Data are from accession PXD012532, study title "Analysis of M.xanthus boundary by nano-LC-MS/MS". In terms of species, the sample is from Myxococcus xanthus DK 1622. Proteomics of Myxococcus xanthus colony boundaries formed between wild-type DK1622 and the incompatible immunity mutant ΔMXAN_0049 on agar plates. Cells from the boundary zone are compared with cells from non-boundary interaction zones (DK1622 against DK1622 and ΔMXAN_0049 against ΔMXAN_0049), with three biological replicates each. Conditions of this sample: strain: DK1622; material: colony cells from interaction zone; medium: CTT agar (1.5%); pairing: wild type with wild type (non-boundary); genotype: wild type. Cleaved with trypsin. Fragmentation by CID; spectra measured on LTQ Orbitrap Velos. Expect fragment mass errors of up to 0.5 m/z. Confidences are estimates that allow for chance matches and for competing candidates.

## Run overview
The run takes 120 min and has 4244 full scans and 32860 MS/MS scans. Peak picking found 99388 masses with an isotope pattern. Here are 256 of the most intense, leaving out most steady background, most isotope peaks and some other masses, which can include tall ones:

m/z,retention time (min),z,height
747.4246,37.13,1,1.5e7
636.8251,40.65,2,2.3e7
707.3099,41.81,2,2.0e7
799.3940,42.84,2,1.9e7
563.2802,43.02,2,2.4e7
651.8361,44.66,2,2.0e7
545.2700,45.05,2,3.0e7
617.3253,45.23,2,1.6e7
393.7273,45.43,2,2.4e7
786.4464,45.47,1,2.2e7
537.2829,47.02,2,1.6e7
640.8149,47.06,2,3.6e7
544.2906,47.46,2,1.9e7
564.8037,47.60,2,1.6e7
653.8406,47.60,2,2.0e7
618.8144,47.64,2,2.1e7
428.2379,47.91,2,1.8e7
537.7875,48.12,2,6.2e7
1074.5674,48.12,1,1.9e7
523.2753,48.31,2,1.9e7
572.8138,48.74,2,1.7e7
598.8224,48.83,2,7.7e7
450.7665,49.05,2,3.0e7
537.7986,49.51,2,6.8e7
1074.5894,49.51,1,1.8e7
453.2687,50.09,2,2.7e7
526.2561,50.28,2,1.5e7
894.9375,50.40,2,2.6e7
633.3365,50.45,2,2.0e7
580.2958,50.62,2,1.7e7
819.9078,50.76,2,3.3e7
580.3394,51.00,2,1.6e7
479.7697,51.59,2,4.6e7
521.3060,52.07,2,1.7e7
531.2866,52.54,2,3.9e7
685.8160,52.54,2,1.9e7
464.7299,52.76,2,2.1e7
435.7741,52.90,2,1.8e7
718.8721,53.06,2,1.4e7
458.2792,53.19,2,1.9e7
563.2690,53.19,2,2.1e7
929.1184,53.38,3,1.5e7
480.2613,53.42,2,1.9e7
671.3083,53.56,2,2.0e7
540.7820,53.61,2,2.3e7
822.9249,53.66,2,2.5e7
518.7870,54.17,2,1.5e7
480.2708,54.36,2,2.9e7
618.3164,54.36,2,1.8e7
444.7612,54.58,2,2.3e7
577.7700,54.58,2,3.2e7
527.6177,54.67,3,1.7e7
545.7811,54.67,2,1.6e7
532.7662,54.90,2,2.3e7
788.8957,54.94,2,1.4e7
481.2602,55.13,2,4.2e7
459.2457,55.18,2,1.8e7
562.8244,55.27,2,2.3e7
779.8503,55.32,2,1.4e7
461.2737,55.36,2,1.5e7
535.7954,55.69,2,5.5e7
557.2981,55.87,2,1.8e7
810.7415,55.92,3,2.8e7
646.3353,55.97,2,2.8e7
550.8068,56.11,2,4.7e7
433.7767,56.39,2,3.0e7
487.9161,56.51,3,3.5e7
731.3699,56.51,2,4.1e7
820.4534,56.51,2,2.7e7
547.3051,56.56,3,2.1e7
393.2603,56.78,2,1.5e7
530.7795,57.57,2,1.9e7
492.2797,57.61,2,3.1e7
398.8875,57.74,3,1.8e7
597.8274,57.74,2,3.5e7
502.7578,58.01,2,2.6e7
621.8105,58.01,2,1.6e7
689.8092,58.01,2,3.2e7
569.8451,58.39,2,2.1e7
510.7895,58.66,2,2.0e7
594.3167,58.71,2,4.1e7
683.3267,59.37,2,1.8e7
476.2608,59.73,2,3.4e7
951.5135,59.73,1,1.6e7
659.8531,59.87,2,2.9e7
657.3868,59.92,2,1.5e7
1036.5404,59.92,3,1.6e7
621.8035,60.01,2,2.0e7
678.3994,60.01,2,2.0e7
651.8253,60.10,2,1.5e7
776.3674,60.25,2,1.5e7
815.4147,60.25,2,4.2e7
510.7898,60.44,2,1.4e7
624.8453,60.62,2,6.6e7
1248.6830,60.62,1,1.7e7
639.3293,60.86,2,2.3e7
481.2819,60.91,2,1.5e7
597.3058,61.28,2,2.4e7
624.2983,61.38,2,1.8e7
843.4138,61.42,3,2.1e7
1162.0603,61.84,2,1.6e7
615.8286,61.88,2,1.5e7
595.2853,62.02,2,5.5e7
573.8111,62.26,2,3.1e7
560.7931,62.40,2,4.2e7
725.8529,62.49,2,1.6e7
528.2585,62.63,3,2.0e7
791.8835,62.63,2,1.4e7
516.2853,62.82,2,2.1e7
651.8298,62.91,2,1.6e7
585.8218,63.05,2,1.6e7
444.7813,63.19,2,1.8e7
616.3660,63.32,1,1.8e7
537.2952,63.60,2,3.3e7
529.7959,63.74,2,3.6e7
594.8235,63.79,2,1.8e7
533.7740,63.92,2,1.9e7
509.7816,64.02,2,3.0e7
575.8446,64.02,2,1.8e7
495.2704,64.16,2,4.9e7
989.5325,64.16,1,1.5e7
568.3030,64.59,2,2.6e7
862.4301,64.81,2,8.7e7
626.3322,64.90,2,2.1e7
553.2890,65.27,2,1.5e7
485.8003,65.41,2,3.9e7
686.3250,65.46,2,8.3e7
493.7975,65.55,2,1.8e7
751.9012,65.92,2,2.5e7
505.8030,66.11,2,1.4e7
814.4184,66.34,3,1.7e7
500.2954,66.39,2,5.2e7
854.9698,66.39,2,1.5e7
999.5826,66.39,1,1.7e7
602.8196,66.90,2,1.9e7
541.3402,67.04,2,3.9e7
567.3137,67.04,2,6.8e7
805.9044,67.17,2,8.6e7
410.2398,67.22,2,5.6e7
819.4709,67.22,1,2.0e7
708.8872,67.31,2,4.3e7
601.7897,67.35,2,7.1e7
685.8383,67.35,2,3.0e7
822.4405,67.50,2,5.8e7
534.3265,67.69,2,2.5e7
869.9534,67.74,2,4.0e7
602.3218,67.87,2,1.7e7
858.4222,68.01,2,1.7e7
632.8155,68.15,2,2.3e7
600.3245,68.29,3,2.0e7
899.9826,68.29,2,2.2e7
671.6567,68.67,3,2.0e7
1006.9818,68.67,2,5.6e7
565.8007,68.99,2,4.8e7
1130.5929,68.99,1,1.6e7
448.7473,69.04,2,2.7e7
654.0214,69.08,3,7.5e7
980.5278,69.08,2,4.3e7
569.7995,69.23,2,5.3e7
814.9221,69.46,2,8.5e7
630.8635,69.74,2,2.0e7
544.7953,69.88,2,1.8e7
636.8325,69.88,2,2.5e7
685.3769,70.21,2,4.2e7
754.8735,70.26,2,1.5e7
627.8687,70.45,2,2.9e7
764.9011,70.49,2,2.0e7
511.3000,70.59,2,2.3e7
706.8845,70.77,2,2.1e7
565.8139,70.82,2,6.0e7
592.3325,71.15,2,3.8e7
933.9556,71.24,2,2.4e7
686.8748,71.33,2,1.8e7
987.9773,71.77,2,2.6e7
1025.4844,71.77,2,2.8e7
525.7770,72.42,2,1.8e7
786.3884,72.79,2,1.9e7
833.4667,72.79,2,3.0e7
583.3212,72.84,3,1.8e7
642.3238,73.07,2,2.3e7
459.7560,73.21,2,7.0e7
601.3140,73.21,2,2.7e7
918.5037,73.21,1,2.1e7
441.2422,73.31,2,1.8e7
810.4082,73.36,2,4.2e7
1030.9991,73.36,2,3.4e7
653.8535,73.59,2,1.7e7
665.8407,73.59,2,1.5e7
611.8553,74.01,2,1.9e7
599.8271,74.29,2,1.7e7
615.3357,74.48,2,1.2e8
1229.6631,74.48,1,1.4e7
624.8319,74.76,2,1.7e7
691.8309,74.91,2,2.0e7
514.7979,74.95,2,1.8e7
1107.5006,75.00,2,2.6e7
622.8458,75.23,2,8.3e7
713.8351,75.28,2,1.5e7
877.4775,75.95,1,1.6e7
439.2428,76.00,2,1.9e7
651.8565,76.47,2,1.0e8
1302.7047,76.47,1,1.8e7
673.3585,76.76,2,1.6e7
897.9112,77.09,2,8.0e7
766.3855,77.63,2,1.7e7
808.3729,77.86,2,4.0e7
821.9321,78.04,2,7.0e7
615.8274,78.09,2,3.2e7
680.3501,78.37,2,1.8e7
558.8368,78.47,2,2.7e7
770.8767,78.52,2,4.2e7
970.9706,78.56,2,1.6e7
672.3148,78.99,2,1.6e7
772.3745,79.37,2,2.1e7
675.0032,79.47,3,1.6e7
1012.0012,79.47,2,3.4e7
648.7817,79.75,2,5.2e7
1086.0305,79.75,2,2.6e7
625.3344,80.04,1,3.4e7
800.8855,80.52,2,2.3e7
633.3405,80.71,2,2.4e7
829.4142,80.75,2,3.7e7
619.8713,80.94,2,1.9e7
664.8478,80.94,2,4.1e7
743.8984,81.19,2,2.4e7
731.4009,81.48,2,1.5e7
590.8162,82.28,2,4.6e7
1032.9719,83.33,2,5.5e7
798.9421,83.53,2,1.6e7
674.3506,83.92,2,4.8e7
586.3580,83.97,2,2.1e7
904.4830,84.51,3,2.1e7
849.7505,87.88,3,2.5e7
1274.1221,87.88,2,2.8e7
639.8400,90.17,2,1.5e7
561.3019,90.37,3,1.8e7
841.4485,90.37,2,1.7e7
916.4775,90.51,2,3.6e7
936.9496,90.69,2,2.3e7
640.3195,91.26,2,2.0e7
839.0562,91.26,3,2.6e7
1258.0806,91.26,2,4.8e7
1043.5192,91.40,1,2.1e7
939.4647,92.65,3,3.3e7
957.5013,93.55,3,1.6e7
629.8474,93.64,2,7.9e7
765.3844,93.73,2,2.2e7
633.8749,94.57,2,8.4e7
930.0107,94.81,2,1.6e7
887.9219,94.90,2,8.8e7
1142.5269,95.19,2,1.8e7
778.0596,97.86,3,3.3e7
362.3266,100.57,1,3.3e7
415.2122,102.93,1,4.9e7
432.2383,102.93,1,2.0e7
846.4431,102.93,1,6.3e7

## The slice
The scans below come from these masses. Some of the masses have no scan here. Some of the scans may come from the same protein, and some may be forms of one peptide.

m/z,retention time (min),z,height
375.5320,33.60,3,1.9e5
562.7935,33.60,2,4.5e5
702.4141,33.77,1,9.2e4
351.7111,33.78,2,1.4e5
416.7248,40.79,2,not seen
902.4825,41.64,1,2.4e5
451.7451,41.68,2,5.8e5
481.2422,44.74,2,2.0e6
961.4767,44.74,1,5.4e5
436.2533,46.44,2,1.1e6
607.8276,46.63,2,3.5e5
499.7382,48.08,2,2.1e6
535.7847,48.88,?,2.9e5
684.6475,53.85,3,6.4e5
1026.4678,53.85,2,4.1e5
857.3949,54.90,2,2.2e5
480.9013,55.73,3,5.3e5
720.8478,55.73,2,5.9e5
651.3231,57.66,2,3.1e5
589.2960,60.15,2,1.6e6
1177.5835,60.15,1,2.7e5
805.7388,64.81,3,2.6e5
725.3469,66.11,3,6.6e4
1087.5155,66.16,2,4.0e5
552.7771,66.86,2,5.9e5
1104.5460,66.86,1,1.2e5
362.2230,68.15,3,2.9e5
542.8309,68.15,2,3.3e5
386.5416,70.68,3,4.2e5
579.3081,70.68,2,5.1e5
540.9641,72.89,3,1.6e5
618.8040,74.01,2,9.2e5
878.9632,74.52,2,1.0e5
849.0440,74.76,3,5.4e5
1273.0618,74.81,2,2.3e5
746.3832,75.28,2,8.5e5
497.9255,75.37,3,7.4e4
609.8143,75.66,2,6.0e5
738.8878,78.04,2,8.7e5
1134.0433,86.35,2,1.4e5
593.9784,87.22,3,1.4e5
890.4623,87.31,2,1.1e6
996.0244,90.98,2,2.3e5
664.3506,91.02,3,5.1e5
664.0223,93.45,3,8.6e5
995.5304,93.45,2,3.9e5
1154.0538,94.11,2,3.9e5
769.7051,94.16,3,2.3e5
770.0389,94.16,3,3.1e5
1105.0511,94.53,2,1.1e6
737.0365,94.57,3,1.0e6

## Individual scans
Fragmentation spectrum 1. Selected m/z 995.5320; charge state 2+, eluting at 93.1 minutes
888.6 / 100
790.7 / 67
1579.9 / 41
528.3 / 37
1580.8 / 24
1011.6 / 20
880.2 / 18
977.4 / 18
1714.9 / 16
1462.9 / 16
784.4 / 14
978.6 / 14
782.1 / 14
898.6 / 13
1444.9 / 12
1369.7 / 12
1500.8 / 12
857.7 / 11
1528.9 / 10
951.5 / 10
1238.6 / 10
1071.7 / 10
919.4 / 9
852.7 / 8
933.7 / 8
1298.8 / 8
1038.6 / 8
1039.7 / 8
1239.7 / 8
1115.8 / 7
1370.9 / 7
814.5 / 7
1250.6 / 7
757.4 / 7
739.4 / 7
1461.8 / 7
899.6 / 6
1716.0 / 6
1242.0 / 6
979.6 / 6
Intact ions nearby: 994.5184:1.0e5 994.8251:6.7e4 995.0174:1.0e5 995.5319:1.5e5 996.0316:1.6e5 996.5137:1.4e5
Annotation: 784.4 -> y8, 898.6 -> y9, 1011.6 -> y10, 1238.6 -> y12, 1369.7 -> y13, 1579.9 -> y15, 790.7 -> y15++, 888.6 -> y17++, 979.6 -> b9, 1528.9 -> b15, 1714.9 -> b17, 899.6 -> y9 isotope, 1239.7 -> y12 isotope, 1580.8 -> y15 isotope, 1716.0 -> b17 isotope
Leading candidate: TLPVPLMNILNGGAHADTR - 99%
Source protein: Enolase (eno, Q1D401)

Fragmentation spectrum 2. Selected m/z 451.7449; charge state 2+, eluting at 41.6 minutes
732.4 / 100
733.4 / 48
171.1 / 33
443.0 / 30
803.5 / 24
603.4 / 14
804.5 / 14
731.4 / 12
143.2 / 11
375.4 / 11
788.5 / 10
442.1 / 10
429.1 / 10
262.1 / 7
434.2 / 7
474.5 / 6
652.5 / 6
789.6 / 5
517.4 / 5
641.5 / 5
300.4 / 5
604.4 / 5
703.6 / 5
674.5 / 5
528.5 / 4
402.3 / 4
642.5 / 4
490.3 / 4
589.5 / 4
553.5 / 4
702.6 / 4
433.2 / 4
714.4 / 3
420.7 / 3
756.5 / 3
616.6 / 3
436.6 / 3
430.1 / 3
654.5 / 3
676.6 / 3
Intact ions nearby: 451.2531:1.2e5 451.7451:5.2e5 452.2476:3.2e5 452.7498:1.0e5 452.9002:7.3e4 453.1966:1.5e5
Annotation: 262.1 -> y2, 375.4 -> y3, 474.5 -> y4, 603.4 -> y5, 732.4 -> y6, 803.5 -> y7, 402.3 -> y7++, 171.1 -> b2, 300.4 -> b3, 429.1 -> b4, 528.5 -> b5, 641.5 -> b6, 756.5 -> b7, 714.4 -> y6-H2O, 143.2 -> a2, 443.0 -> parent-H2O++, 430.1 -> b4 isotope, 604.4 -> y5 isotope, 733.4 -> y6 isotope, 804.5 -> y7 isotope
Leading candidate: VAEEVLDK - 99%
Source protein: Serine hydroxymethyltransferase (glyA, Q1D345)

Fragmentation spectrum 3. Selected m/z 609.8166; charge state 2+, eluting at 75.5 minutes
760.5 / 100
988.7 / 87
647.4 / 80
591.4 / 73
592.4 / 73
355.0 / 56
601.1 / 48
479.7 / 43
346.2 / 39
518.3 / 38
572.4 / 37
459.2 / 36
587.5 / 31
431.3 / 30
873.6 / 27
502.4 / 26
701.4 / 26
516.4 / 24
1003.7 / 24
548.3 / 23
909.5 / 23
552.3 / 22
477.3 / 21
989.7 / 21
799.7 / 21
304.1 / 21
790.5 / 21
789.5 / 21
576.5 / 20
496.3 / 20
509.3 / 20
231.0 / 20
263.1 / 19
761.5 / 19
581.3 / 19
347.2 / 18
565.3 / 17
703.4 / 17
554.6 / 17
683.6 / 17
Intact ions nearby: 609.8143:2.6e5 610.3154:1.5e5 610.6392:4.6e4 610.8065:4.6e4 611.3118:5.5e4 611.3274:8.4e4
Annotation: 304.1 -> y2, 518.3 -> y4, 647.4 -> y5, 760.5 -> y6, 873.6 -> y7, 988.7 -> y8, 231.0 -> b2, 346.2 -> b3, 459.2 -> b4, 572.4 -> b5, 701.4 -> b6, 431.3 -> a4, 601.1 -> parent-H2O++, 761.5 -> y6 isotope, 989.7 -> y8 isotope
Leading candidate: TEDILETIER - 99%
Source protein: Kynureninase (kynU, Q1DDU5)

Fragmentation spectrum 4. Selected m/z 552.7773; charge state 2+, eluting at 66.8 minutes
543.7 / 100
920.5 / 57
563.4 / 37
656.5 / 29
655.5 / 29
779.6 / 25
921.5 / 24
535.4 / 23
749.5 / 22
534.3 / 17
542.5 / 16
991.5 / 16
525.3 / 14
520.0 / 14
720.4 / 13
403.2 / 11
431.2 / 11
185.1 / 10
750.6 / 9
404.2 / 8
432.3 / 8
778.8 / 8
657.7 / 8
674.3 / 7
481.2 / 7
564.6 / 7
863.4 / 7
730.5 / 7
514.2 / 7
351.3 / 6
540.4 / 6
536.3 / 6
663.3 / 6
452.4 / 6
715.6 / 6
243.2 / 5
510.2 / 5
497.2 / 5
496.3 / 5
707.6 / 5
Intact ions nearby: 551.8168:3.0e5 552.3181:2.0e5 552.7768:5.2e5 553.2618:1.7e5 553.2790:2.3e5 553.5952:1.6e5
Annotation: 351.3 -> y3, 563.4 -> y5, 749.5 -> y6, 863.4 -> y7, 920.5 -> y8, 991.5 -> y9, 496.3 -> y9++, 185.1 -> b2, 525.3 -> b5-NH3, 543.7 -> parent-H2O++, 564.6 -> y5 isotope, 750.6 -> y6 isotope, 921.5 -> y8 isotope
Leading candidate: IAGNWPDGFK - 99%
Source protein: Peptidase, S9C (Acylaminoacyl-peptidase) subfamily (MXAN_6601, Q1CY03)

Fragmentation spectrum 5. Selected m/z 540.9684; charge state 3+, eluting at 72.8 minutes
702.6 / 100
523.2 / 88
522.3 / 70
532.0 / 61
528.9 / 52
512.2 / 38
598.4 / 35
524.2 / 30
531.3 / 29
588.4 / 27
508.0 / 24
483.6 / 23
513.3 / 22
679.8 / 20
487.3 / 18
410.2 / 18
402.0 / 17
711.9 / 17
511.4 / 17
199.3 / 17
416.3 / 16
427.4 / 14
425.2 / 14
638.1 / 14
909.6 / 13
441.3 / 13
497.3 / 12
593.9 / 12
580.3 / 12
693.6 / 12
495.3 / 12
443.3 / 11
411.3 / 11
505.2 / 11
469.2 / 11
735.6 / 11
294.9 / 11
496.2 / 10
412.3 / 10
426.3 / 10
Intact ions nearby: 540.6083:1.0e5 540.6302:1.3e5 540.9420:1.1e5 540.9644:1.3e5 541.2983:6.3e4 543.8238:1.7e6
Annotation: 416.3 -> y3, 487.3 -> y4, 588.4 -> y5, 294.9 -> y5++, 735.6 -> y6, 532.0 -> y10++, 711.9 -> y13++, 199.3 -> b2, 443.3 -> b9++, 702.6 -> y13-H2O++, 508.0 -> b10-H2O++, 593.9 -> b12-H2O++
Leading candidate: VVETQGLGTFTALQR at M+1 - 70%
Source protein: Peptidase, S9C (Acylaminoacyl-peptidase) subfamily (MXAN_6601, Q1CY03), if the peptide is right

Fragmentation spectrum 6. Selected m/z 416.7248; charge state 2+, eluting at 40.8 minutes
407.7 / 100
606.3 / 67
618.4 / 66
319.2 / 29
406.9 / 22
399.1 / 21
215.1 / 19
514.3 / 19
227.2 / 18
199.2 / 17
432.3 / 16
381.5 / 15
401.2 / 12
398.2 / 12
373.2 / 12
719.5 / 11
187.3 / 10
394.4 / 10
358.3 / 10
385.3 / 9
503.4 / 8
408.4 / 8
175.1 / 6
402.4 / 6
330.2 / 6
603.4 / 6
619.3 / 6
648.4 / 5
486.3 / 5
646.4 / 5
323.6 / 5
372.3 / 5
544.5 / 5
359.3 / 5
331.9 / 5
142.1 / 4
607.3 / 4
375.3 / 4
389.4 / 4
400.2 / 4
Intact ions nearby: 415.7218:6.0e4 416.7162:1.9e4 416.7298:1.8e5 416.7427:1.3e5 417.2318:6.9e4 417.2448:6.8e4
Annotation: 175.1 -> y1, 319.2 -> y3, 432.3 -> y4, 503.4 -> y5, 618.4 -> y6, 719.5 -> y7, 215.1 -> b2, 330.2 -> b3, 401.2 -> b4, 514.3 -> b5, 187.3 -> a2, 373.2 -> a4, 407.7 -> parent-H2O++, 619.3 -> y6 isotope
Leading candidate: LTDALGSR - 90%
Source protein: Enolase (eno, Q1D401)

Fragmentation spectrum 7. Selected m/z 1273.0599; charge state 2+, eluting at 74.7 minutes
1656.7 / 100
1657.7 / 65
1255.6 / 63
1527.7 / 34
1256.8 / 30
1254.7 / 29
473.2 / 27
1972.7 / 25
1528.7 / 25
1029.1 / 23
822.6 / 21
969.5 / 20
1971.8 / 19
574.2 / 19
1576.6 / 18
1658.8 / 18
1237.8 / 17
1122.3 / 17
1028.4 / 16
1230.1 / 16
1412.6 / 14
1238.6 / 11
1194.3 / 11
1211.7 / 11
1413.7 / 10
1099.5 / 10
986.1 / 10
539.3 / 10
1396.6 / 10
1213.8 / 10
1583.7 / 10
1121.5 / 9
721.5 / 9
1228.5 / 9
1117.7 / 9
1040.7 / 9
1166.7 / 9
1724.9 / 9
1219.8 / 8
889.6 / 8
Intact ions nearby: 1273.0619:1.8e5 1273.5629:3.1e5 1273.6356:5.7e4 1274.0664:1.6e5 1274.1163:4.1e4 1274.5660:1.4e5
Annotation: 473.2 -> y4, 574.2 -> y5, 721.5 -> y6, 969.5 -> y8, 1412.6 -> y13, 1656.7 -> y15, 1121.5 -> y21++, 1576.6 -> b16, 1971.8 -> b19, 1413.7 -> y13 isotope, 1657.7 -> y15 isotope, 1972.7 -> b19 isotope
Leading candidate: GMDADSPSKPFGGAEEFTFTPDNK - 90%
Source protein: Peptidase, S9C (Acylaminoacyl-peptidase) subfamily (MXAN_6601, Q1CY03)

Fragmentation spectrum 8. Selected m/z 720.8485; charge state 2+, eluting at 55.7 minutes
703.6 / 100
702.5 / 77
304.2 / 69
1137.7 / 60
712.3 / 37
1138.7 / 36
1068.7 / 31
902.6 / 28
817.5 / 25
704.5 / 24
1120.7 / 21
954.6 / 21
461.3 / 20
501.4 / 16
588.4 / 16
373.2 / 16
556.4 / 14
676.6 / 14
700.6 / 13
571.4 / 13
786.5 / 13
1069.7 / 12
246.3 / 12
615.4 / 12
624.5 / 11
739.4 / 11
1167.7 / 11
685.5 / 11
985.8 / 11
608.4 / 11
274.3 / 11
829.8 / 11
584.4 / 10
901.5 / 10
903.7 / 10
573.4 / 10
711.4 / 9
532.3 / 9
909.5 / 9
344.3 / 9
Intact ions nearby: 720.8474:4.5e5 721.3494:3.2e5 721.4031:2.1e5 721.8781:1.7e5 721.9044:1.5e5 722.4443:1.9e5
Annotation: 304.2 -> y2, 532.3 -> y4, 702.5 -> y6, 817.5 -> y7, 954.6 -> y8, 1068.7 -> y9, 1167.7 -> y10, 584.4 -> y10++, 274.3 -> b2, 373.2 -> b3, 624.5 -> b5, 739.4 -> b6, 909.5 -> b8, 1137.7 -> b10, 685.5 -> y6-NH3, 1120.7 -> b10-NH3, 246.3 -> a2, 712.3 -> parent-H2O++, 1069.7 -> y9 isotope, 1138.7 -> b10 isotope
Leading candidate: C(cam)LVNHDGILDER - 99%
Source protein: Peptidase, S9C (Acylaminoacyl-peptidase) subfamily (MXAN_6601, Q1CY03)

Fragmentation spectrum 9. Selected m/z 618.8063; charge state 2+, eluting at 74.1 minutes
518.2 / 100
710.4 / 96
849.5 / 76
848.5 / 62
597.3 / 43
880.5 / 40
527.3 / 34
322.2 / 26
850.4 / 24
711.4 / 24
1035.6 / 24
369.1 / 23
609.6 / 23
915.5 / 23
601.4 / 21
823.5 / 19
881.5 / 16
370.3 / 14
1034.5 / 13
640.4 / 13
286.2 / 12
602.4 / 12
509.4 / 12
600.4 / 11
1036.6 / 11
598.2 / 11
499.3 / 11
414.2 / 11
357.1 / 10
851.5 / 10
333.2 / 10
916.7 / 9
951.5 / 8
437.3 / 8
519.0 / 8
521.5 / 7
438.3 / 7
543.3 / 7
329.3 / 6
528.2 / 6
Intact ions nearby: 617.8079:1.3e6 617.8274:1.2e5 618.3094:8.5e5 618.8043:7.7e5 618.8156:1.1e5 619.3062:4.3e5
Annotation: 322.2 -> y2, 437.3 -> y3, 597.3 -> y4, 710.4 -> y5, 823.5 -> y6, 880.5 -> y7, 951.5 -> y8, 286.2 -> b3, 357.1 -> b4, 414.2 -> b5, 527.3 -> b6, 640.4 -> b7, 915.5 -> b9, 509.4 -> b6-H2O, 329.3 -> a4, 1034.5 -> a10, 528.2 -> b6 isotope, 598.2 -> y4 isotope, 711.4 -> y5 isotope, 881.5 -> y7 isotope, 916.7 -> b9 isotope
Leading candidate: LGDAGIIC(cam)DFR - 99%
Source protein: Kynureninase (kynU, Q1DDU5)

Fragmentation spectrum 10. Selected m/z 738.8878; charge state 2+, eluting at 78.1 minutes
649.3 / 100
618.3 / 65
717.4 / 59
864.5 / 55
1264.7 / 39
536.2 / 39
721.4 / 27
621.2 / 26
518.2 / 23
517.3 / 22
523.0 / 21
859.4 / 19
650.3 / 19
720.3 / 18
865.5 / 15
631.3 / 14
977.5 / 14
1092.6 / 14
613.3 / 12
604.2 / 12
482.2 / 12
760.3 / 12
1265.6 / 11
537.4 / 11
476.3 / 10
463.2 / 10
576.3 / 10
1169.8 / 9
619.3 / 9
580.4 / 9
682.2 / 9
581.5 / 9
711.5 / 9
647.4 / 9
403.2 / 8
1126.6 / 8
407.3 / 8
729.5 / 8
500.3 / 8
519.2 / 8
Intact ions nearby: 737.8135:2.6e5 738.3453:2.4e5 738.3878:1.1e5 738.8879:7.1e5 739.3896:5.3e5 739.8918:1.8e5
Annotation: 403.2 -> y3, 517.3 -> y4, 618.3 -> y5, 717.4 -> y6, 864.5 -> y7, 977.5 -> y8, 1092.6 -> y9, 604.2 -> y10++, 1264.7 -> y11, 500.3 -> b5, 613.3 -> b6, 760.3 -> b7, 859.4 -> b8, 482.2 -> b5-H2O, 619.3 -> y5 isotope, 865.5 -> y7 isotope, 1265.6 -> y11 isotope
Leading candidate: LVGDDLFVTNVER - 99%
Source protein: Enolase (eno, Q1D401)

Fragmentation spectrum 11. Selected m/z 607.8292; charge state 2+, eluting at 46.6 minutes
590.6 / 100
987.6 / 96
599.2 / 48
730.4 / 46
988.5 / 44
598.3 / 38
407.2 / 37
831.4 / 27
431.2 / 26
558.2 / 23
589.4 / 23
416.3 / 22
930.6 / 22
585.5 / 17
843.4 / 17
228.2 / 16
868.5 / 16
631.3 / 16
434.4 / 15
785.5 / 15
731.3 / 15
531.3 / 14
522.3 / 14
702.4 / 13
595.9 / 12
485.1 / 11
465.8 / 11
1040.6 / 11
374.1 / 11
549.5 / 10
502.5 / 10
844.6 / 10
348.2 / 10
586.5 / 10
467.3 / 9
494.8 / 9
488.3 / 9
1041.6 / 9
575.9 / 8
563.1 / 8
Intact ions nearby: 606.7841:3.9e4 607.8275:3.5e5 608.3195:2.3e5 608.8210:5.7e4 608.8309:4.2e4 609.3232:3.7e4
Annotation: 416.3 -> y3, 531.3 -> y4, 730.4 -> y6, 843.4 -> y7, 930.6 -> y8, 465.8 -> y8++, 987.6 -> y9, 228.2 -> b2, 1040.6 -> b10, 549.5 -> y10-H2O++, 467.3 -> b5-H2O, 599.2 -> parent-H2O++, 731.3 -> y6 isotope, 844.6 -> y7 isotope, 988.5 -> y9 isotope, 1041.6 -> b10 isotope
Leading candidate: VQGSIQADQLR - 99%
Source protein: Nucleotide-binding protein MXAN_1478 (MXAN_1478, Q1DC88)

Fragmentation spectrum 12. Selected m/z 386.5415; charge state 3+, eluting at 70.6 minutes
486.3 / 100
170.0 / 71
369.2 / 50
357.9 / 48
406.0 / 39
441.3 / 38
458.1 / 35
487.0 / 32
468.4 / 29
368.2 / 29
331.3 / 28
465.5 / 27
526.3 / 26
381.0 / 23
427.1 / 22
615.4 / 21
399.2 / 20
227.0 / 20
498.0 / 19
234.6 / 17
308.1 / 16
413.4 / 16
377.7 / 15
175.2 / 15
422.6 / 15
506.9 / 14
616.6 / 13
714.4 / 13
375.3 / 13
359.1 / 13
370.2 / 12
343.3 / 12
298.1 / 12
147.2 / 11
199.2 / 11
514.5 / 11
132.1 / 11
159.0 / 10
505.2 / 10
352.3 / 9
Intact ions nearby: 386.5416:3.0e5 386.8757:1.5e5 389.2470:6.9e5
Annotation: 147.2 -> y1, 331.3 -> y3, 468.4 -> y4, 615.4 -> y5, 308.1 -> y5++, 714.4 -> y6, 357.9 -> y6++, 422.6 -> y7++, 458.1 -> y8++, 486.3 -> y9++
Leading candidate: WGAEVFHALK - 99%
Source protein: Enolase (eno, Q1D401)

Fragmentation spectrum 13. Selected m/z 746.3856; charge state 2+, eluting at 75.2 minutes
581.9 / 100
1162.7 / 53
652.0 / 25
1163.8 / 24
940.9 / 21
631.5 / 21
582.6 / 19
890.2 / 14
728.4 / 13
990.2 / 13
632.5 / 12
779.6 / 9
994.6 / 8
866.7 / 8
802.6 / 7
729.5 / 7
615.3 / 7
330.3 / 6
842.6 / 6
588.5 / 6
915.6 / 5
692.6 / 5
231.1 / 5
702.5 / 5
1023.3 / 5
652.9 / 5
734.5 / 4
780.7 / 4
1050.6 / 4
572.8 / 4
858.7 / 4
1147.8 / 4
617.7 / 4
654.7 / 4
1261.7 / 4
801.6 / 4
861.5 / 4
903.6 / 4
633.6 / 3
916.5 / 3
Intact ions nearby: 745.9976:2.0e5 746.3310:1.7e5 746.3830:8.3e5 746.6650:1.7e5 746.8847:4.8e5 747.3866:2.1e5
Annotation: 692.6 -> y6, 779.6 -> y7, 866.7 -> y8, 994.6 -> y10, 1162.7 -> y12, 581.9 -> y12++, 1261.7 -> y13, 631.5 -> y13++, 231.1 -> b2, 330.3 -> b3, 1147.8 -> b12, 780.7 -> y7 isotope, 1163.8 -> y12 isotope
Leading candidate: MVVPAGASSFAEGLR - 99%
Source protein: Enolase (eno, Q1D401)

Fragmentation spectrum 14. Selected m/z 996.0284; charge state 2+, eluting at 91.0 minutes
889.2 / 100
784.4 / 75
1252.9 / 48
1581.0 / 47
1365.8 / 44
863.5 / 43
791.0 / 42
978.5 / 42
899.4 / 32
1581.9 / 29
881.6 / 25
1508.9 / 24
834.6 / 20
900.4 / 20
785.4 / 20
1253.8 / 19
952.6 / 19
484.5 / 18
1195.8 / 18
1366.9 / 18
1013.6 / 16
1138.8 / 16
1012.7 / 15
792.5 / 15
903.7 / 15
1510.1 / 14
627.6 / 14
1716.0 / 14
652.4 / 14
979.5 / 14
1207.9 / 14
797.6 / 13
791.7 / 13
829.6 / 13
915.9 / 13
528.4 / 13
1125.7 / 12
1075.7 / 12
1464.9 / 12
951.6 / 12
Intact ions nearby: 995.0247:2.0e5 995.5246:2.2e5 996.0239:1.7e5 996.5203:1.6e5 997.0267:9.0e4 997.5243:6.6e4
Annotation: 784.4 -> y8, 899.4 -> y9, 1012.7 -> y10, 1125.7 -> y11, 1581.0 -> y15, 791.0 -> y15++, 889.2 -> y17++, 1207.9 -> b11, 1716.0 -> b17, 652.4 -> y6-H2O, 881.6 -> y9-H2O, 1075.7 -> b10-NH3, 785.4 -> y8 isotope, 900.4 -> y9 isotope, 1581.9 -> y15 isotope
Leading candidate: TLPVPLMNILN(deam)GGAHADTR - 90%
Source protein: Enolase (eno, Q1D401)

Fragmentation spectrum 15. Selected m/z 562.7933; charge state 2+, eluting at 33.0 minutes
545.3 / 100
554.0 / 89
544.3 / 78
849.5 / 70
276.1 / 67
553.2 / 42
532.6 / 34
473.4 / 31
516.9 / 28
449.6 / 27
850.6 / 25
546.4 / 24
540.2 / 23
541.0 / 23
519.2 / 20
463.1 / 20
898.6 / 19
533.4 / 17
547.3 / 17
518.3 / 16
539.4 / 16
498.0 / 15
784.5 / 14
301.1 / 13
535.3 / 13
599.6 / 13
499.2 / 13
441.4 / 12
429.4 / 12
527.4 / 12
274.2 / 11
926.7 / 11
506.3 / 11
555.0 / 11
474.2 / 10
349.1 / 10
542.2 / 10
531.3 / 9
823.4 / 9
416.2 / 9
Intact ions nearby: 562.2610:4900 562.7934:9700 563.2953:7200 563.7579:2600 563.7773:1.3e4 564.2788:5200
Against scan 1, the neutral mass is about 865.48 Da lighter. Recurring here: that scan's y8 and y9. Moved by the same mass: that scan's b17 to 849.5 (b9 here).
Annotation: 276.1 -> y2, 599.6 -> y5, 784.5 -> y8, 898.6 -> y9, 849.5 -> b9, 554.0 -> parent-H2O++, 850.6 -> b9 isotope
Leading candidate: ILNGGAHADTR - 99%
Source protein: Enolase (eno, Q1D401)

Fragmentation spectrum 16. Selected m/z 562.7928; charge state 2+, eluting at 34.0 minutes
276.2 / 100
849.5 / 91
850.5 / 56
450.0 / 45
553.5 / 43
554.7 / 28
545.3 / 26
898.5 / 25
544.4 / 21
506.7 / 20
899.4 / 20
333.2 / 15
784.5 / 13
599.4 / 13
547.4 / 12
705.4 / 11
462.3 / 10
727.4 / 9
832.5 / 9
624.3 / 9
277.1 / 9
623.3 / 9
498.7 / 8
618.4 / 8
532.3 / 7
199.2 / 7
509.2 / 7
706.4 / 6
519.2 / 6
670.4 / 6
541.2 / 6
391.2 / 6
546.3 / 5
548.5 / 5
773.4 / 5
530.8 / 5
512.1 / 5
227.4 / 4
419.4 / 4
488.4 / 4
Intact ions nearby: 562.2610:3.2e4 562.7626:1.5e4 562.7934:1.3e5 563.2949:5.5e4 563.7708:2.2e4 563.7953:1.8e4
Same precursor as scan 15. Shared peaks include scan 15's b9, y2, y5, y8 and y9.
Annotation: 276.2 -> y2, 391.2 -> y3, 462.3 -> y4, 599.4 -> y5, 670.4 -> y6, 727.4 -> y7, 784.5 -> y8, 898.5 -> y9, 450.0 -> y9++, 227.4 -> b2, 849.5 -> b9, 832.5 -> b9-NH3, 199.2 -> a2, 553.5 -> parent-H2O++, 850.5 -> b9 isotope
Leading candidate: ILNGGAHADTR - 99%
Source protein: Enolase (eno, Q1D401)

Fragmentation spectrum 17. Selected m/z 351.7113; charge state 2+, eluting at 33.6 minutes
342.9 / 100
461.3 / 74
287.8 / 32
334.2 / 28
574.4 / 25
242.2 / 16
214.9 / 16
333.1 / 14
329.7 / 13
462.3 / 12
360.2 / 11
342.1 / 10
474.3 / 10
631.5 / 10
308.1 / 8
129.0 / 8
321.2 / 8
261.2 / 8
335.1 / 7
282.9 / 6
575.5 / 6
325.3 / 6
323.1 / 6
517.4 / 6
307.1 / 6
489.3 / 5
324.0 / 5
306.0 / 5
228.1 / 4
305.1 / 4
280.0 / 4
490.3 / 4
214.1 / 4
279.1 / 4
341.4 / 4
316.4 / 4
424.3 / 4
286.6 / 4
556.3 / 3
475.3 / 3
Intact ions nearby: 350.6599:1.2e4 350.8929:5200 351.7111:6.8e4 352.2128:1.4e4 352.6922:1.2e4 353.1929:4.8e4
Annotation: 261.2 -> y2, 360.2 -> y3, 461.3 -> y4, 574.4 -> y5, 287.8 -> y5++, 631.5 -> y6, 129.0 -> b2, 242.2 -> b3, 424.3 -> b5-H2O, 342.9 -> parent-H2O++, 462.3 -> y4 isotope, 575.5 -> y5 isotope
Leading candidate: AGITVNK - 99%
Source protein: Serine hydroxymethyltransferase (glyA, Q1D345)

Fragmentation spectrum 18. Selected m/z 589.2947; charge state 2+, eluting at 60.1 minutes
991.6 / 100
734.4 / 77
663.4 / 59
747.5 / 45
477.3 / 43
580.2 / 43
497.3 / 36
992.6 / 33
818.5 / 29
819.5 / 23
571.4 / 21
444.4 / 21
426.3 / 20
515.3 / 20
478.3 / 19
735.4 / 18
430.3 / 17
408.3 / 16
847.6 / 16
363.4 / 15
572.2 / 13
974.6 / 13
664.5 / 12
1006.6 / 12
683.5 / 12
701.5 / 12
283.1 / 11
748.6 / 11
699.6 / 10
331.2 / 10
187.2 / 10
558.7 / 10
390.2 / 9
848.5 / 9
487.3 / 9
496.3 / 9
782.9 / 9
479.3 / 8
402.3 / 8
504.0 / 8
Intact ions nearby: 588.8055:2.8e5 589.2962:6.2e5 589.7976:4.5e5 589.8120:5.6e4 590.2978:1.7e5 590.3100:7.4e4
Annotation: 390.2 -> y4, 477.3 -> y5, 663.4 -> y6, 734.4 -> y7, 847.6 -> y8, 991.6 -> y10, 496.3 -> y10++, 187.2 -> b2, 331.2 -> b4, 444.4 -> b5, 515.3 -> b6, 701.5 -> b7, 974.6 -> b10, 426.3 -> b5-H2O, 497.3 -> b6-H2O, 683.5 -> b7-H2O, 487.3 -> a6 or y10-H2O++, 580.2 -> parent-H2O++, 664.5 -> y6 isotope, 735.4 -> y7 isotope, 848.5 -> y8 isotope, 992.6 -> y10 isotope
Leading candidate: SVGSLAWSADGK - 99%
Source protein: Peptidase, S9C (Acylaminoacyl-peptidase) subfamily (MXAN_6601, Q1CY03)

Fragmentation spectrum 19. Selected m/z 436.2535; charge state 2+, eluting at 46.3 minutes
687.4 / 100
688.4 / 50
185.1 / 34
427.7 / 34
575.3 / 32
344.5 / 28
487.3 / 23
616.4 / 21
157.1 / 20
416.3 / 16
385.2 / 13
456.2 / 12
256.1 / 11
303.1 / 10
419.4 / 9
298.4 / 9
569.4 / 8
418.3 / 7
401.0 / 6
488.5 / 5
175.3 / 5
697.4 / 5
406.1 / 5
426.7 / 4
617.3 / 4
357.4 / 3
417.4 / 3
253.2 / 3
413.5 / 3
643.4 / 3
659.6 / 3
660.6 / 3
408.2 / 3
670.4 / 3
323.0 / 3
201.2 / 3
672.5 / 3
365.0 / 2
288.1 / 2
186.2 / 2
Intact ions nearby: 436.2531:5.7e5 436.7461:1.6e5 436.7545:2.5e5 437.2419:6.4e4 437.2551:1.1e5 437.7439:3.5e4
Annotation: 175.3 -> y1, 303.1 -> y2, 416.3 -> y3, 487.3 -> y4, 616.4 -> y5, 687.4 -> y6, 344.5 -> y6++, 185.1 -> b2, 256.1 -> b3, 385.2 -> b4, 456.2 -> b5, 569.4 -> b6, 697.4 -> b7, 670.4 -> y6-NH3, 157.1 -> y1-H2O or a2, 427.7 -> parent-H2O++, 417.4 -> y3 isotope, 488.5 -> y4 isotope, 617.3 -> y5 isotope, 688.4 -> y6 isotope
Leading candidate: ALAEALQR - 99%
Source protein: Serine hydroxymethyltransferase (glyA, Q1D345)

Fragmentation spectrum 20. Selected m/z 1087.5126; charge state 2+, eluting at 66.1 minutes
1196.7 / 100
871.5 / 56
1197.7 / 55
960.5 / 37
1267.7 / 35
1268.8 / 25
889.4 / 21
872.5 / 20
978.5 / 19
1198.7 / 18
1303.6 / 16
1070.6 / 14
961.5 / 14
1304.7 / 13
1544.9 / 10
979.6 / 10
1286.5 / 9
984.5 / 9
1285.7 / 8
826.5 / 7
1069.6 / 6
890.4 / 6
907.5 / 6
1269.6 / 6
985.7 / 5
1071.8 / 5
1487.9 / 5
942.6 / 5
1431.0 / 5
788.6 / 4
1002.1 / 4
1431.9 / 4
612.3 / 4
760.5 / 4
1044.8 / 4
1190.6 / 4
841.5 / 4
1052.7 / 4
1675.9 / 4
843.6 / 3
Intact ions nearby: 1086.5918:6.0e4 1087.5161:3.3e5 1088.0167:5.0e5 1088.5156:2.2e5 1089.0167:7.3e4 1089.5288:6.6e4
Annotation: 871.5 -> y8, 984.5 -> y9, 1196.7 -> y11, 1267.7 -> y12, 1487.9 -> y14, 1544.9 -> y15, 907.5 -> b10, 978.5 -> b11, 1190.6 -> b13, 1303.6 -> b14, 612.3 -> b7-H2O, 889.4 -> b10-H2O, 960.5 -> b11-H2O, 1285.7 -> b14-H2O, 872.5 -> y8 isotope, 961.5 -> b11-H2O isotope, 979.6 -> b11 isotope, 985.7 -> y9 isotope, 1197.7 -> y11 isotope, 1268.8 -> y12 isotope, 1304.7 -> b14 isotope
Leading candidate: ATGVGDEGGYAPDLPANEEALK - 90%
Source protein: Enolase (eno, Q1D401)

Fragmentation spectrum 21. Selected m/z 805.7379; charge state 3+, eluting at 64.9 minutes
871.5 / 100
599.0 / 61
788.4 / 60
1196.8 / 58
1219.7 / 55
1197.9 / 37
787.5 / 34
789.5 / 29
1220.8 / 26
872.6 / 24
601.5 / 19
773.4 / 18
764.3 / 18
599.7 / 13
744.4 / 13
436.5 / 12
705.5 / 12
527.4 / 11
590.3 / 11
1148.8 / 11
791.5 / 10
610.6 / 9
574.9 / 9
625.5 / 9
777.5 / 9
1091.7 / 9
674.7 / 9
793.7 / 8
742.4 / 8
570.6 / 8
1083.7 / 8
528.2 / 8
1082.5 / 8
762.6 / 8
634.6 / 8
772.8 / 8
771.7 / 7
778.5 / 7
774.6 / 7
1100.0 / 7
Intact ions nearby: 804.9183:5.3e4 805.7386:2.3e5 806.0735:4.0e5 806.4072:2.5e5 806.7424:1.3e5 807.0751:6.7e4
Annotation: 1196.8 -> y11, 599.0 -> y11++, 634.6 -> y12++, 744.4 -> y14++, 742.4 -> b8, 574.9 -> b12++, 1219.7 -> b13, 610.6 -> b13++, 1082.5 -> y10-NH3, 625.5 -> y12-H2O++, 601.5 -> b13-H2O++, 436.5 -> b9++ or y8++, 871.5 -> y8 or b9, 1197.9 -> y11 isotope, 1220.8 -> b13 isotope
Leading candidate: KLATGVGDEGGYAPDLPANEEALK - 90%
Source protein: Enolase (eno, Q1D401)

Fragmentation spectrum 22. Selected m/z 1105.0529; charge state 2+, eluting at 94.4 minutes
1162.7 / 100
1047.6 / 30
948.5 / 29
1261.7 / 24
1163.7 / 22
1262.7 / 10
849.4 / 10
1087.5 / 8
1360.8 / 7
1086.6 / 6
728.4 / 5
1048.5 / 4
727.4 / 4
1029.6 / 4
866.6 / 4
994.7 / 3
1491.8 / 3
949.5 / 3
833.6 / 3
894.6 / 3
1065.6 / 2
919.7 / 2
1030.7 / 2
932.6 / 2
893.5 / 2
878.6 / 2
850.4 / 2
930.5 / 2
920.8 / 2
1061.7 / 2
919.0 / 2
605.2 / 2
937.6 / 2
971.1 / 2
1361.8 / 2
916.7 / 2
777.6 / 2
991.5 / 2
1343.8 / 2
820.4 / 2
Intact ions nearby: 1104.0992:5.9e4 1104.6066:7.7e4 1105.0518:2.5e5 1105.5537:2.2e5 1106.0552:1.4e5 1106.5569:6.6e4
Against scan 13, this peptide measures about 717.33 Da heavier. The peaks in common include scan 13's y8, y12 and y13. Shifted by that mass: that scan's b2 to 948.5 (b8 here), b3 to 1047.6 (b9 here).
Annotation: 866.6 -> y8, 937.6 -> y9, 1065.6 -> y11, 1162.7 -> y12, 1261.7 -> y13, 1360.8 -> y14, 1491.8 -> y15, 849.4 -> b7, 948.5 -> b8, 1047.6 -> b9, 930.5 -> b8-H2O, 1029.6 -> b9-H2O, 850.4 -> b7 isotope, 949.5 -> b8 isotope, 1030.7 -> b9-H2O isotope, 1163.7 -> y12 isotope, 1262.7 -> y13 isotope, 1361.8 -> y14 isotope
Leading candidate: VDVQEFMVVPAGASSFAEGLR - 90%
Source protein: Enolase (eno, Q1D401)

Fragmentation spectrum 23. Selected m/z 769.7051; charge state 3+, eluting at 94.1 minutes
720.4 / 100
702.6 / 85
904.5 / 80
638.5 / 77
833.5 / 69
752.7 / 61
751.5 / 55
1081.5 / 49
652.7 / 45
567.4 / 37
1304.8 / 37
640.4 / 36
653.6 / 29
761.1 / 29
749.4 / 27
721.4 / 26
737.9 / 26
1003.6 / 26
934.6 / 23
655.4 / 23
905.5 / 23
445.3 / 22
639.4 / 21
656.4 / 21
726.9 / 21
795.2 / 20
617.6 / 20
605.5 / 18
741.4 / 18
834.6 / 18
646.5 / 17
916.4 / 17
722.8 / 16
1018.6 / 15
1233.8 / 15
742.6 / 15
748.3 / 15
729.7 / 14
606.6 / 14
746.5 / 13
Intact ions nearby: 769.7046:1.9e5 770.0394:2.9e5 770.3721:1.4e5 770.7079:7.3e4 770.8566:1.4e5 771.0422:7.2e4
Annotation: 445.3 -> y4, 605.5 -> y5, 720.4 -> y6, 833.5 -> y7, 904.5 -> y8, 1003.6 -> y9, 934.6 -> b9, 1233.8 -> b12, 617.6 -> b12++, 1304.8 -> b13, 652.7 -> b13++, 702.6 -> b14++, 737.9 -> b15++, 916.4 -> b9-H2O, 721.4 -> y6 isotope, 834.6 -> y7 isotope, 905.5 -> y8 isotope
Leading candidate: SGETEDTTIADLAVALDC(cam)GQIK - 90%
Source protein: Enolase (eno, Q1D401)

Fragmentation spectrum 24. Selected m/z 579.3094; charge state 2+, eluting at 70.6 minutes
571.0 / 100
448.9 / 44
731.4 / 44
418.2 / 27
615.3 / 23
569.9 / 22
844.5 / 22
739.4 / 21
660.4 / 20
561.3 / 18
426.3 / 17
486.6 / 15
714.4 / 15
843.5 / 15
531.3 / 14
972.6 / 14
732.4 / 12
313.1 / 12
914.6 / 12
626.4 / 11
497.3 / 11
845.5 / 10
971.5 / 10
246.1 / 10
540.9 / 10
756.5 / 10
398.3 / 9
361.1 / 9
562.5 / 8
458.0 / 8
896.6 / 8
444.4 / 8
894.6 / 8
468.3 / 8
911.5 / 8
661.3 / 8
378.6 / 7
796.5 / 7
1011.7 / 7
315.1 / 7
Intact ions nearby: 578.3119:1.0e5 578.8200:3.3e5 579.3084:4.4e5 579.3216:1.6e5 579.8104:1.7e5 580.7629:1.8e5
Same neutral mass as scan 12, at another charge and at about the same time. Shared peaks include that scan's y4, y5, y6 and y8++.
Annotation: 468.3 -> y4, 615.3 -> y5, 714.4 -> y6, 843.5 -> y7, 914.6 -> y8, 458.0 -> y8++, 971.5 -> y9, 315.1 -> b3, 1011.7 -> b9, 313.1 -> y3-H2O, 448.9 -> y8-H2O++
Leading candidate: WGAEVFHALK - 99%
Source protein: Enolase (eno, Q1D401)

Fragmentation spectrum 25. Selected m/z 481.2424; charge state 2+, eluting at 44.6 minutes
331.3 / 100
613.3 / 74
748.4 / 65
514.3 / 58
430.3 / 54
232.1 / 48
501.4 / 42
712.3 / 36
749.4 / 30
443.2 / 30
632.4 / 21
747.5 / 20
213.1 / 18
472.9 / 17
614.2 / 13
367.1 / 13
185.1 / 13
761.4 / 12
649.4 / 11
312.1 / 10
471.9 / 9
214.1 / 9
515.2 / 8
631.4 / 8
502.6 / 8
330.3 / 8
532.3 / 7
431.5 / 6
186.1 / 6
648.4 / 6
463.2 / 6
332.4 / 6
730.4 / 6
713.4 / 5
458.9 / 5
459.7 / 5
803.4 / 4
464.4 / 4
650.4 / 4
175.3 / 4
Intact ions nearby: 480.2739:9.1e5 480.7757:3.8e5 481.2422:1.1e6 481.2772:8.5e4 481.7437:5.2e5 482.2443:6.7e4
Annotation: 175.3 -> y1, 232.1 -> y2, 331.3 -> y3, 430.3 -> y4, 501.4 -> y5, 632.4 -> y6, 761.4 -> y7, 330.3 -> b3, 532.3 -> b5, 631.4 -> b6, 730.4 -> b7, 312.1 -> b3-H2O, 443.2 -> b4-H2O, 514.3 -> b5-H2O, 613.3 -> b6-H2O, 712.3 -> b7-H2O, 431.5 -> y4 isotope, 502.6 -> y5 isotope, 515.2 -> b5-H2O isotope, 614.2 -> b6-H2O isotope
Leading candidate: EAEMAVVGR - 99%
Source protein: Serine hydroxymethyltransferase (glyA, Q1D345)

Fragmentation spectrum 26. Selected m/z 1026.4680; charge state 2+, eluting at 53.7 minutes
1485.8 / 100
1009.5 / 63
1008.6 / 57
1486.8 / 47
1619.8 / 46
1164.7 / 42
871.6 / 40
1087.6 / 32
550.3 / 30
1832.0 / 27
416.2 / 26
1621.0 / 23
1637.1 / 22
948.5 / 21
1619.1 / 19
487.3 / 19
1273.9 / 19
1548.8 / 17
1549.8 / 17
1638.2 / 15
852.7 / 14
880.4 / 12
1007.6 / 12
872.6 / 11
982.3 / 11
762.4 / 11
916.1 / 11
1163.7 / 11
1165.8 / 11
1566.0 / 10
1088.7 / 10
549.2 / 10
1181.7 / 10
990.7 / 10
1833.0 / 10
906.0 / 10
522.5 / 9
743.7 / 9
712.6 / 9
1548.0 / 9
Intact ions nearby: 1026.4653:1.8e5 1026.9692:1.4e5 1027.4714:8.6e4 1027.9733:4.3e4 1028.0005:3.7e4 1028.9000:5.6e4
Annotation: 416.2 -> y4, 487.3 -> y5, 871.6 -> y8, 1087.6 -> y10, 1273.9 -> y12, 1485.8 -> y14, 743.7 -> y14++, 906.0 -> y17++, 1181.7 -> b11, 1566.0 -> b14, 1637.1 -> b15, 549.2 -> b5-H2O, 550.3 -> b5-NH3, 762.4 -> b7-NH3, 948.5 -> b9-NH3, 1163.7 -> b11-H2O, 1164.7 -> b11-NH3, 1548.8 -> b14-NH3, 1619.8 -> b15-NH3, 1832.0 -> b17-NH3, 872.6 -> y8 isotope, 1088.7 -> y10 isotope, 1165.8 -> b11-NH3 isotope, 1486.8 -> y14 isotope, 1549.8 -> b14-NH3 isotope, 1621.0 -> b15-NH3 isotope, 1638.2 -> b15 isotope, 1833.0 -> b17-NH3 isotope
Leading candidate: QLTSHPDADSEPTWAPDGK - 90%
Source protein: Peptidase, S9C (Acylaminoacyl-peptidase) subfamily (MXAN_6601, Q1CY03)

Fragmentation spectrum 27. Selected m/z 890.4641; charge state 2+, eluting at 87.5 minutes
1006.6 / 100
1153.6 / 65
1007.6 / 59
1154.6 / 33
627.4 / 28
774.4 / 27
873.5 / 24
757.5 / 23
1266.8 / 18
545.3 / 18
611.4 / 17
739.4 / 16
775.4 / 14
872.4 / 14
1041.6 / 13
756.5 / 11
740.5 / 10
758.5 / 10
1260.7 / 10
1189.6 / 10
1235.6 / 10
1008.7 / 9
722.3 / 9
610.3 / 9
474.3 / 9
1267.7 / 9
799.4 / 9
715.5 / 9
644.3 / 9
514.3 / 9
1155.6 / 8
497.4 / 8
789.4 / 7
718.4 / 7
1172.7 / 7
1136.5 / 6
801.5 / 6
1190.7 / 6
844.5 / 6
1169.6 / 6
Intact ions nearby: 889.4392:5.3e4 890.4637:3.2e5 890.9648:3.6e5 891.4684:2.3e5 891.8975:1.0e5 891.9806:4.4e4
Annotation: 611.4 -> y6, 739.4 -> y7, 1006.6 -> y10, 1153.6 -> y11, 514.3 -> b5, 627.4 -> b6, 774.4 -> b7, 1041.6 -> b10, 1169.6 -> b11, 722.3 -> y7-NH3, 1136.5 -> y11-NH3, 789.4 -> y15-H2O++, 610.3 -> b6-NH3, 756.5 -> b7-H2O, 757.5 -> b7-NH3, 758.5 -> b7-NH3 isotope, 775.4 -> b7 isotope, 1007.6 -> y10 isotope, 1154.6 -> y11 isotope
Leading candidate: AINSQIFPGIQGGPLMH - 90%
Source protein: Serine hydroxymethyltransferase (glyA, Q1D345)

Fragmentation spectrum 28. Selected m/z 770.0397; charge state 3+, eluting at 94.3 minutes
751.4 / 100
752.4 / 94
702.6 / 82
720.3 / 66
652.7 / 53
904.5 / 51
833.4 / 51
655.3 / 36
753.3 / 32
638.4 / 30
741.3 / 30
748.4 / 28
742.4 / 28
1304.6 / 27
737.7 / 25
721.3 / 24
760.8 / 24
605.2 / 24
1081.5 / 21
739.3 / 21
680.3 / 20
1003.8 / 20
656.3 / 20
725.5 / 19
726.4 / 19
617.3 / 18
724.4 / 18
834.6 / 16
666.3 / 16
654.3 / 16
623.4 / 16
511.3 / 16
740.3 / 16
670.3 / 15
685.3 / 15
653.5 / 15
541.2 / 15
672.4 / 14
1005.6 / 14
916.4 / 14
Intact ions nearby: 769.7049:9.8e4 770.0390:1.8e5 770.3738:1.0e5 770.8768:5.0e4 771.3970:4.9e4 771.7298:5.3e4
Annotation: 605.2 -> y5, 720.3 -> y6, 833.4 -> y7, 904.5 -> y8, 1005.6 -> b10, 617.3 -> b12++, 1304.6 -> b13, 652.7 -> b13++, 702.6 -> b14++, 737.7 -> b15++, 916.4 -> b9-H2O, 721.3 -> y6 isotope, 834.6 -> y7 isotope
Leading candidate: SGETEDTTIADLAVALDC(cam)GQIK at M+1 - 80%
Source protein: Enolase (eno, Q1D401), if the peptide is right

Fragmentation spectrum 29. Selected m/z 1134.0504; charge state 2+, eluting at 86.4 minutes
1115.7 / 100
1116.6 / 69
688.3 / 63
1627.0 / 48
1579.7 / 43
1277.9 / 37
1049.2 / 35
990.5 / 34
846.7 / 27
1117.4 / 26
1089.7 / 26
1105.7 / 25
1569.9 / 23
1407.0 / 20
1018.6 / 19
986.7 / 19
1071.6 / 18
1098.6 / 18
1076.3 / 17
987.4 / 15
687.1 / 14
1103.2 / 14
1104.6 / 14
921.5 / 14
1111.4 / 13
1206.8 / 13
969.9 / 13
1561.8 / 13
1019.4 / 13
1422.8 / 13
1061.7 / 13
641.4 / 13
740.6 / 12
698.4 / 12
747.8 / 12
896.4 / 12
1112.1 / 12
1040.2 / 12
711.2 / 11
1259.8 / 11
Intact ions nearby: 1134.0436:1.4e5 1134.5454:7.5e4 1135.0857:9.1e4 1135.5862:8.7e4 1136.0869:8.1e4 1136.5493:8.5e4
Annotation: 688.3 -> y6, 846.7 -> y8, 990.5 -> y10, 1105.7 -> y11, 1206.8 -> y12, 1407.0 -> y14, 1569.9 -> y15, 1627.0 -> y16, 1049.2 -> y20++, 641.4 -> b6, 698.4 -> b7, 1061.7 -> b10, 1579.7 -> b16, 1259.8 -> b12-H2O or y13-H2O, 1277.9 -> y13 or b12
Leading candidate: GIPLFIGYEATDGSGTPEGTER - 90%
Source protein: Lipoprotein (MXAN_0857, Q1DE05)

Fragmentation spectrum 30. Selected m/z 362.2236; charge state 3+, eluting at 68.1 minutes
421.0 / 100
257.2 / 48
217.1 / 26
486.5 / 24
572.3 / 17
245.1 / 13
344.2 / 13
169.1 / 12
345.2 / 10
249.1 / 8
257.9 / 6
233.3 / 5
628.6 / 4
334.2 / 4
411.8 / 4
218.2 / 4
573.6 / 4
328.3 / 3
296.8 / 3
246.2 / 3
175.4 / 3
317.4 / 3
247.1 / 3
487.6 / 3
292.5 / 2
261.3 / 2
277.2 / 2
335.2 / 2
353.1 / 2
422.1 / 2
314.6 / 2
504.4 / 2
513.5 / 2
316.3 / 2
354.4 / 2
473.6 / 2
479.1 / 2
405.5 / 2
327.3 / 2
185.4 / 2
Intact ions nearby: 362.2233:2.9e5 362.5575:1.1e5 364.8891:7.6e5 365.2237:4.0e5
Annotation: 257.2 -> y4++, 628.6 -> y5, 421.0 -> y7++, 486.5 -> y8++, 245.1 -> b2, 572.3 -> b5, 217.1 -> a2
Leading candidate: LMLVDLRPK - 95%
Source protein: Serine hydroxymethyltransferase (glyA, Q1D345)

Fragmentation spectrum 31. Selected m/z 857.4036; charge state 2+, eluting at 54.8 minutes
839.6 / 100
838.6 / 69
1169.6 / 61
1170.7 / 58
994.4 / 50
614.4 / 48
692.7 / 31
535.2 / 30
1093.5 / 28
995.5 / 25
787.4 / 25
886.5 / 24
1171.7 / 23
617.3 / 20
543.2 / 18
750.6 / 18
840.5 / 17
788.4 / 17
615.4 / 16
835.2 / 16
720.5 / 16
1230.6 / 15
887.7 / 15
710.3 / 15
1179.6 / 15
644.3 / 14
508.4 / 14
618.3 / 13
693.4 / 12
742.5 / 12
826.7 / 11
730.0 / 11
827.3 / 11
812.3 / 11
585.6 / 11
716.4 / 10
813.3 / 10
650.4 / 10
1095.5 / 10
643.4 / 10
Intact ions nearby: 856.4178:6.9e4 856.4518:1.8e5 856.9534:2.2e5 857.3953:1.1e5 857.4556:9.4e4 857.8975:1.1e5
Annotation: 535.2 -> y5, 650.4 -> y6, 994.4 -> y9, 1093.5 -> y10, 1230.6 -> y11, 730.0 -> y13++, 1179.6 -> b11, 995.5 -> y9 isotope
Leading candidate: SPADLHVMNVDGSESR - 80%
Source protein: Peptidase, S9C (Acylaminoacyl-peptidase) subfamily (MXAN_6601, Q1CY03), if the peptide is right

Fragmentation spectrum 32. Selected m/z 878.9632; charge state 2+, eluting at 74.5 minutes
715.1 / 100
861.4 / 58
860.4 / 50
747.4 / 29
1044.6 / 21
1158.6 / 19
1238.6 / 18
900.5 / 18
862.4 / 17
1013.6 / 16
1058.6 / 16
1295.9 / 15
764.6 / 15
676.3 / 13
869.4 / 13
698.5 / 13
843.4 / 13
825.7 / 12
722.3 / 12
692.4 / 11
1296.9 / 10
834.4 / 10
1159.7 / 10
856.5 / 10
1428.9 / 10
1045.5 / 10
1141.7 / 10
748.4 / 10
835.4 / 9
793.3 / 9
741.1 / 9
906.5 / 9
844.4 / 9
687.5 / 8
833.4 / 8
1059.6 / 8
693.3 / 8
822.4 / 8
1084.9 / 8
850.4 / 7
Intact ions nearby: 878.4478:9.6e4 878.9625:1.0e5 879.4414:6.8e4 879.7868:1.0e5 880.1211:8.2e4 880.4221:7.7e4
Annotation: 687.5 -> y5, 843.4 -> y7, 900.5 -> y8, 1013.6 -> y9, 1141.7 -> y11, 1238.6 -> y12, 741.1 -> y15++, 844.4 -> y7 isotope
Leading candidate: YLNAGPGALGGVFVHER - 90%
Source protein: Kynureninase (kynU, Q1DDU5)

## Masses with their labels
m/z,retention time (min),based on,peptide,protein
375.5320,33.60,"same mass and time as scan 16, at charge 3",ILNGGAHADTR,eno
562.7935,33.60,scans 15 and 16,ILNGGAHADTR,eno
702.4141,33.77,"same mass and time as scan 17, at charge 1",AGITVNK,glyA
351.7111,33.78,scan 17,AGITVNK,glyA
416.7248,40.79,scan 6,LTDALGSR,eno
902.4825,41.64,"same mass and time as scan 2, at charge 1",VAEEVLDK,glyA
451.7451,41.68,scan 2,VAEEVLDK,glyA
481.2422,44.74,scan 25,EAEMAVVGR,glyA
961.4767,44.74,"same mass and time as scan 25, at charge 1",EAEMAVVGR,glyA
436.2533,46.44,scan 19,ALAEALQR,glyA
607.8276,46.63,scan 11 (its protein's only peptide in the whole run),VQGSIQADQLR,MXAN_1478 (rests on one peptide)
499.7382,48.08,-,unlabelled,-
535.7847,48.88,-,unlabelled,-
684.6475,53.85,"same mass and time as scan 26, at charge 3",QLTSHPDADSEPTWAPDGK,"Peptidase, S9C (Acylaminoacyl-peptidase) subfamily (Q1CY03)"
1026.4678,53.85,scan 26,QLTSHPDADSEPTWAPDGK,"Peptidase, S9C (Acylaminoacyl-peptidase) subfamily (Q1CY03)"
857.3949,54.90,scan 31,SPADLHVMNVDGSESR (uncertain),"Peptidase, S9C (Acylaminoacyl-peptidase) subfamily (Q1CY03), if the peptide is right"
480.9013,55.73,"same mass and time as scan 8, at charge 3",C(cam)LVNHDGILDER,"Peptidase, S9C (Acylaminoacyl-peptidase) subfamily (Q1CY03)"
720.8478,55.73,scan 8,C(cam)LVNHDGILDER,"Peptidase, S9C (Acylaminoacyl-peptidase) subfamily (Q1CY03)"
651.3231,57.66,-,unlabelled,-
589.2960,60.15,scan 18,SVGSLAWSADGK,"Peptidase, S9C (Acylaminoacyl-peptidase) subfamily (Q1CY03)"
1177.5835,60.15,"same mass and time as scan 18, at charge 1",SVGSLAWSADGK,"Peptidase, S9C (Acylaminoacyl-peptidase) subfamily (Q1CY03)"
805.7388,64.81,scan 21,KLATGVGDEGGYAPDLPANEEALK,eno
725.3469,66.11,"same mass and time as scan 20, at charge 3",ATGVGDEGGYAPDLPANEEALK,eno
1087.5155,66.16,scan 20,ATGVGDEGGYAPDLPANEEALK,eno
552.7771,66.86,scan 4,IAGNWPDGFK,"Peptidase, S9C (Acylaminoacyl-peptidase) subfamily (Q1CY03)"
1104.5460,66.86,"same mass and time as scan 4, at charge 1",IAGNWPDGFK,"Peptidase, S9C (Acylaminoacyl-peptidase) subfamily (Q1CY03)"
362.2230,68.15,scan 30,LMLVDLRPK,glyA
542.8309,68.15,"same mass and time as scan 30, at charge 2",LMLVDLRPK,glyA
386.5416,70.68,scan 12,WGAEVFHALK,eno
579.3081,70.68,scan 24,WGAEVFHALK,eno
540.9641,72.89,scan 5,VVETQGLGTFTALQR at M+1 (uncertain),"Peptidase, S9C (Acylaminoacyl-peptidase) subfamily (Q1CY03), if the peptide is right"
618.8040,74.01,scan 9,LGDAGIIC(cam)DFR,kynU
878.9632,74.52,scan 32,YLNAGPGALGGVFVHER,kynU
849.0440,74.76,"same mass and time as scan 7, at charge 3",GMDADSPSKPFGGAEEFTFTPDNK,"Peptidase, S9C (Acylaminoacyl-peptidase) subfamily (Q1CY03)"
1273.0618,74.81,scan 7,GMDADSPSKPFGGAEEFTFTPDNK,"Peptidase, S9C (Acylaminoacyl-peptidase) subfamily (Q1CY03)"
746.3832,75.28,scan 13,MVVPAGASSFAEGLR,eno
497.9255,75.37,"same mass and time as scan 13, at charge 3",MVVPAGASSFAEGLR,eno
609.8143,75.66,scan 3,TEDILETIER,kynU
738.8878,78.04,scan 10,LVGDDLFVTNVER,eno
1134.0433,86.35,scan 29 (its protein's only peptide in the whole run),GIPLFIGYEATDGSGTPEGTER,Lipoprotein (Q1DE05) (rests on one peptide)
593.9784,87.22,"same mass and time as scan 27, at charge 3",AINSQIFPGIQGGPLMH,glyA
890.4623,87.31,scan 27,AINSQIFPGIQGGPLMH,glyA
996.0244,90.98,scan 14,TLPVPLMNILN(deam)GGAHADTR,eno
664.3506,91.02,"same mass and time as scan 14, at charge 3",TLPVPLMNILN(deam)GGAHADTR,eno
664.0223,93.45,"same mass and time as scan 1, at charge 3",TLPVPLMNILNGGAHADTR,eno
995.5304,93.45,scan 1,TLPVPLMNILNGGAHADTR,eno
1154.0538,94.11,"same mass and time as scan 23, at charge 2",SGETEDTTIADLAVALDC(cam)GQIK,eno
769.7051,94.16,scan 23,SGETEDTTIADLAVALDC(cam)GQIK,eno
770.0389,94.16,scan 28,SGETEDTTIADLAVALDC(cam)GQIK at M+1 (uncertain),"eno, if the peptide is right"
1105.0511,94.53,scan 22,VDVQEFMVVPAGASSFAEGLR,eno
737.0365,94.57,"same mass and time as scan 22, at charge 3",VDVQEFMVVPAGASSFAEGLR,eno

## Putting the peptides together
- Scans 1, 6, 10, 12, 13, 14, 15, 16, 20, 21, 22, 23 and 24: 10 peptides of Enolase (eno, Q1D401). These scans cover residues 141-190, 197-220, 301-308, 311-323 and 369-390 of its 432 residues. Scan 28 may belong here too.
- Scans 2, 17, 19, 25, 27 and 30: 6 peptides of Serine hydroxymethyltransferase (glyA, Q1D345). These scans cover residues 248-264, 294-301, 315-323, 329-343 and 373-381 of its 418 residues.
- Scans 3, 9 and 32: 3 peptides of Kynureninase (kynU, Q1DDU5). These scans cover residues 174-183, 250-266 and 384-394 of its 426 residues.
- Scans 4, 7, 8, 18 and 26: 5 peptides of Peptidase, S9C (Acylaminoacyl-peptidase) subfamily (MXAN_6601, Q1CY03). These scans cover residues 129-147, 261-284, 376-387 and 601-622 of its 730 residues. Scans 5 and 31 may belong here too.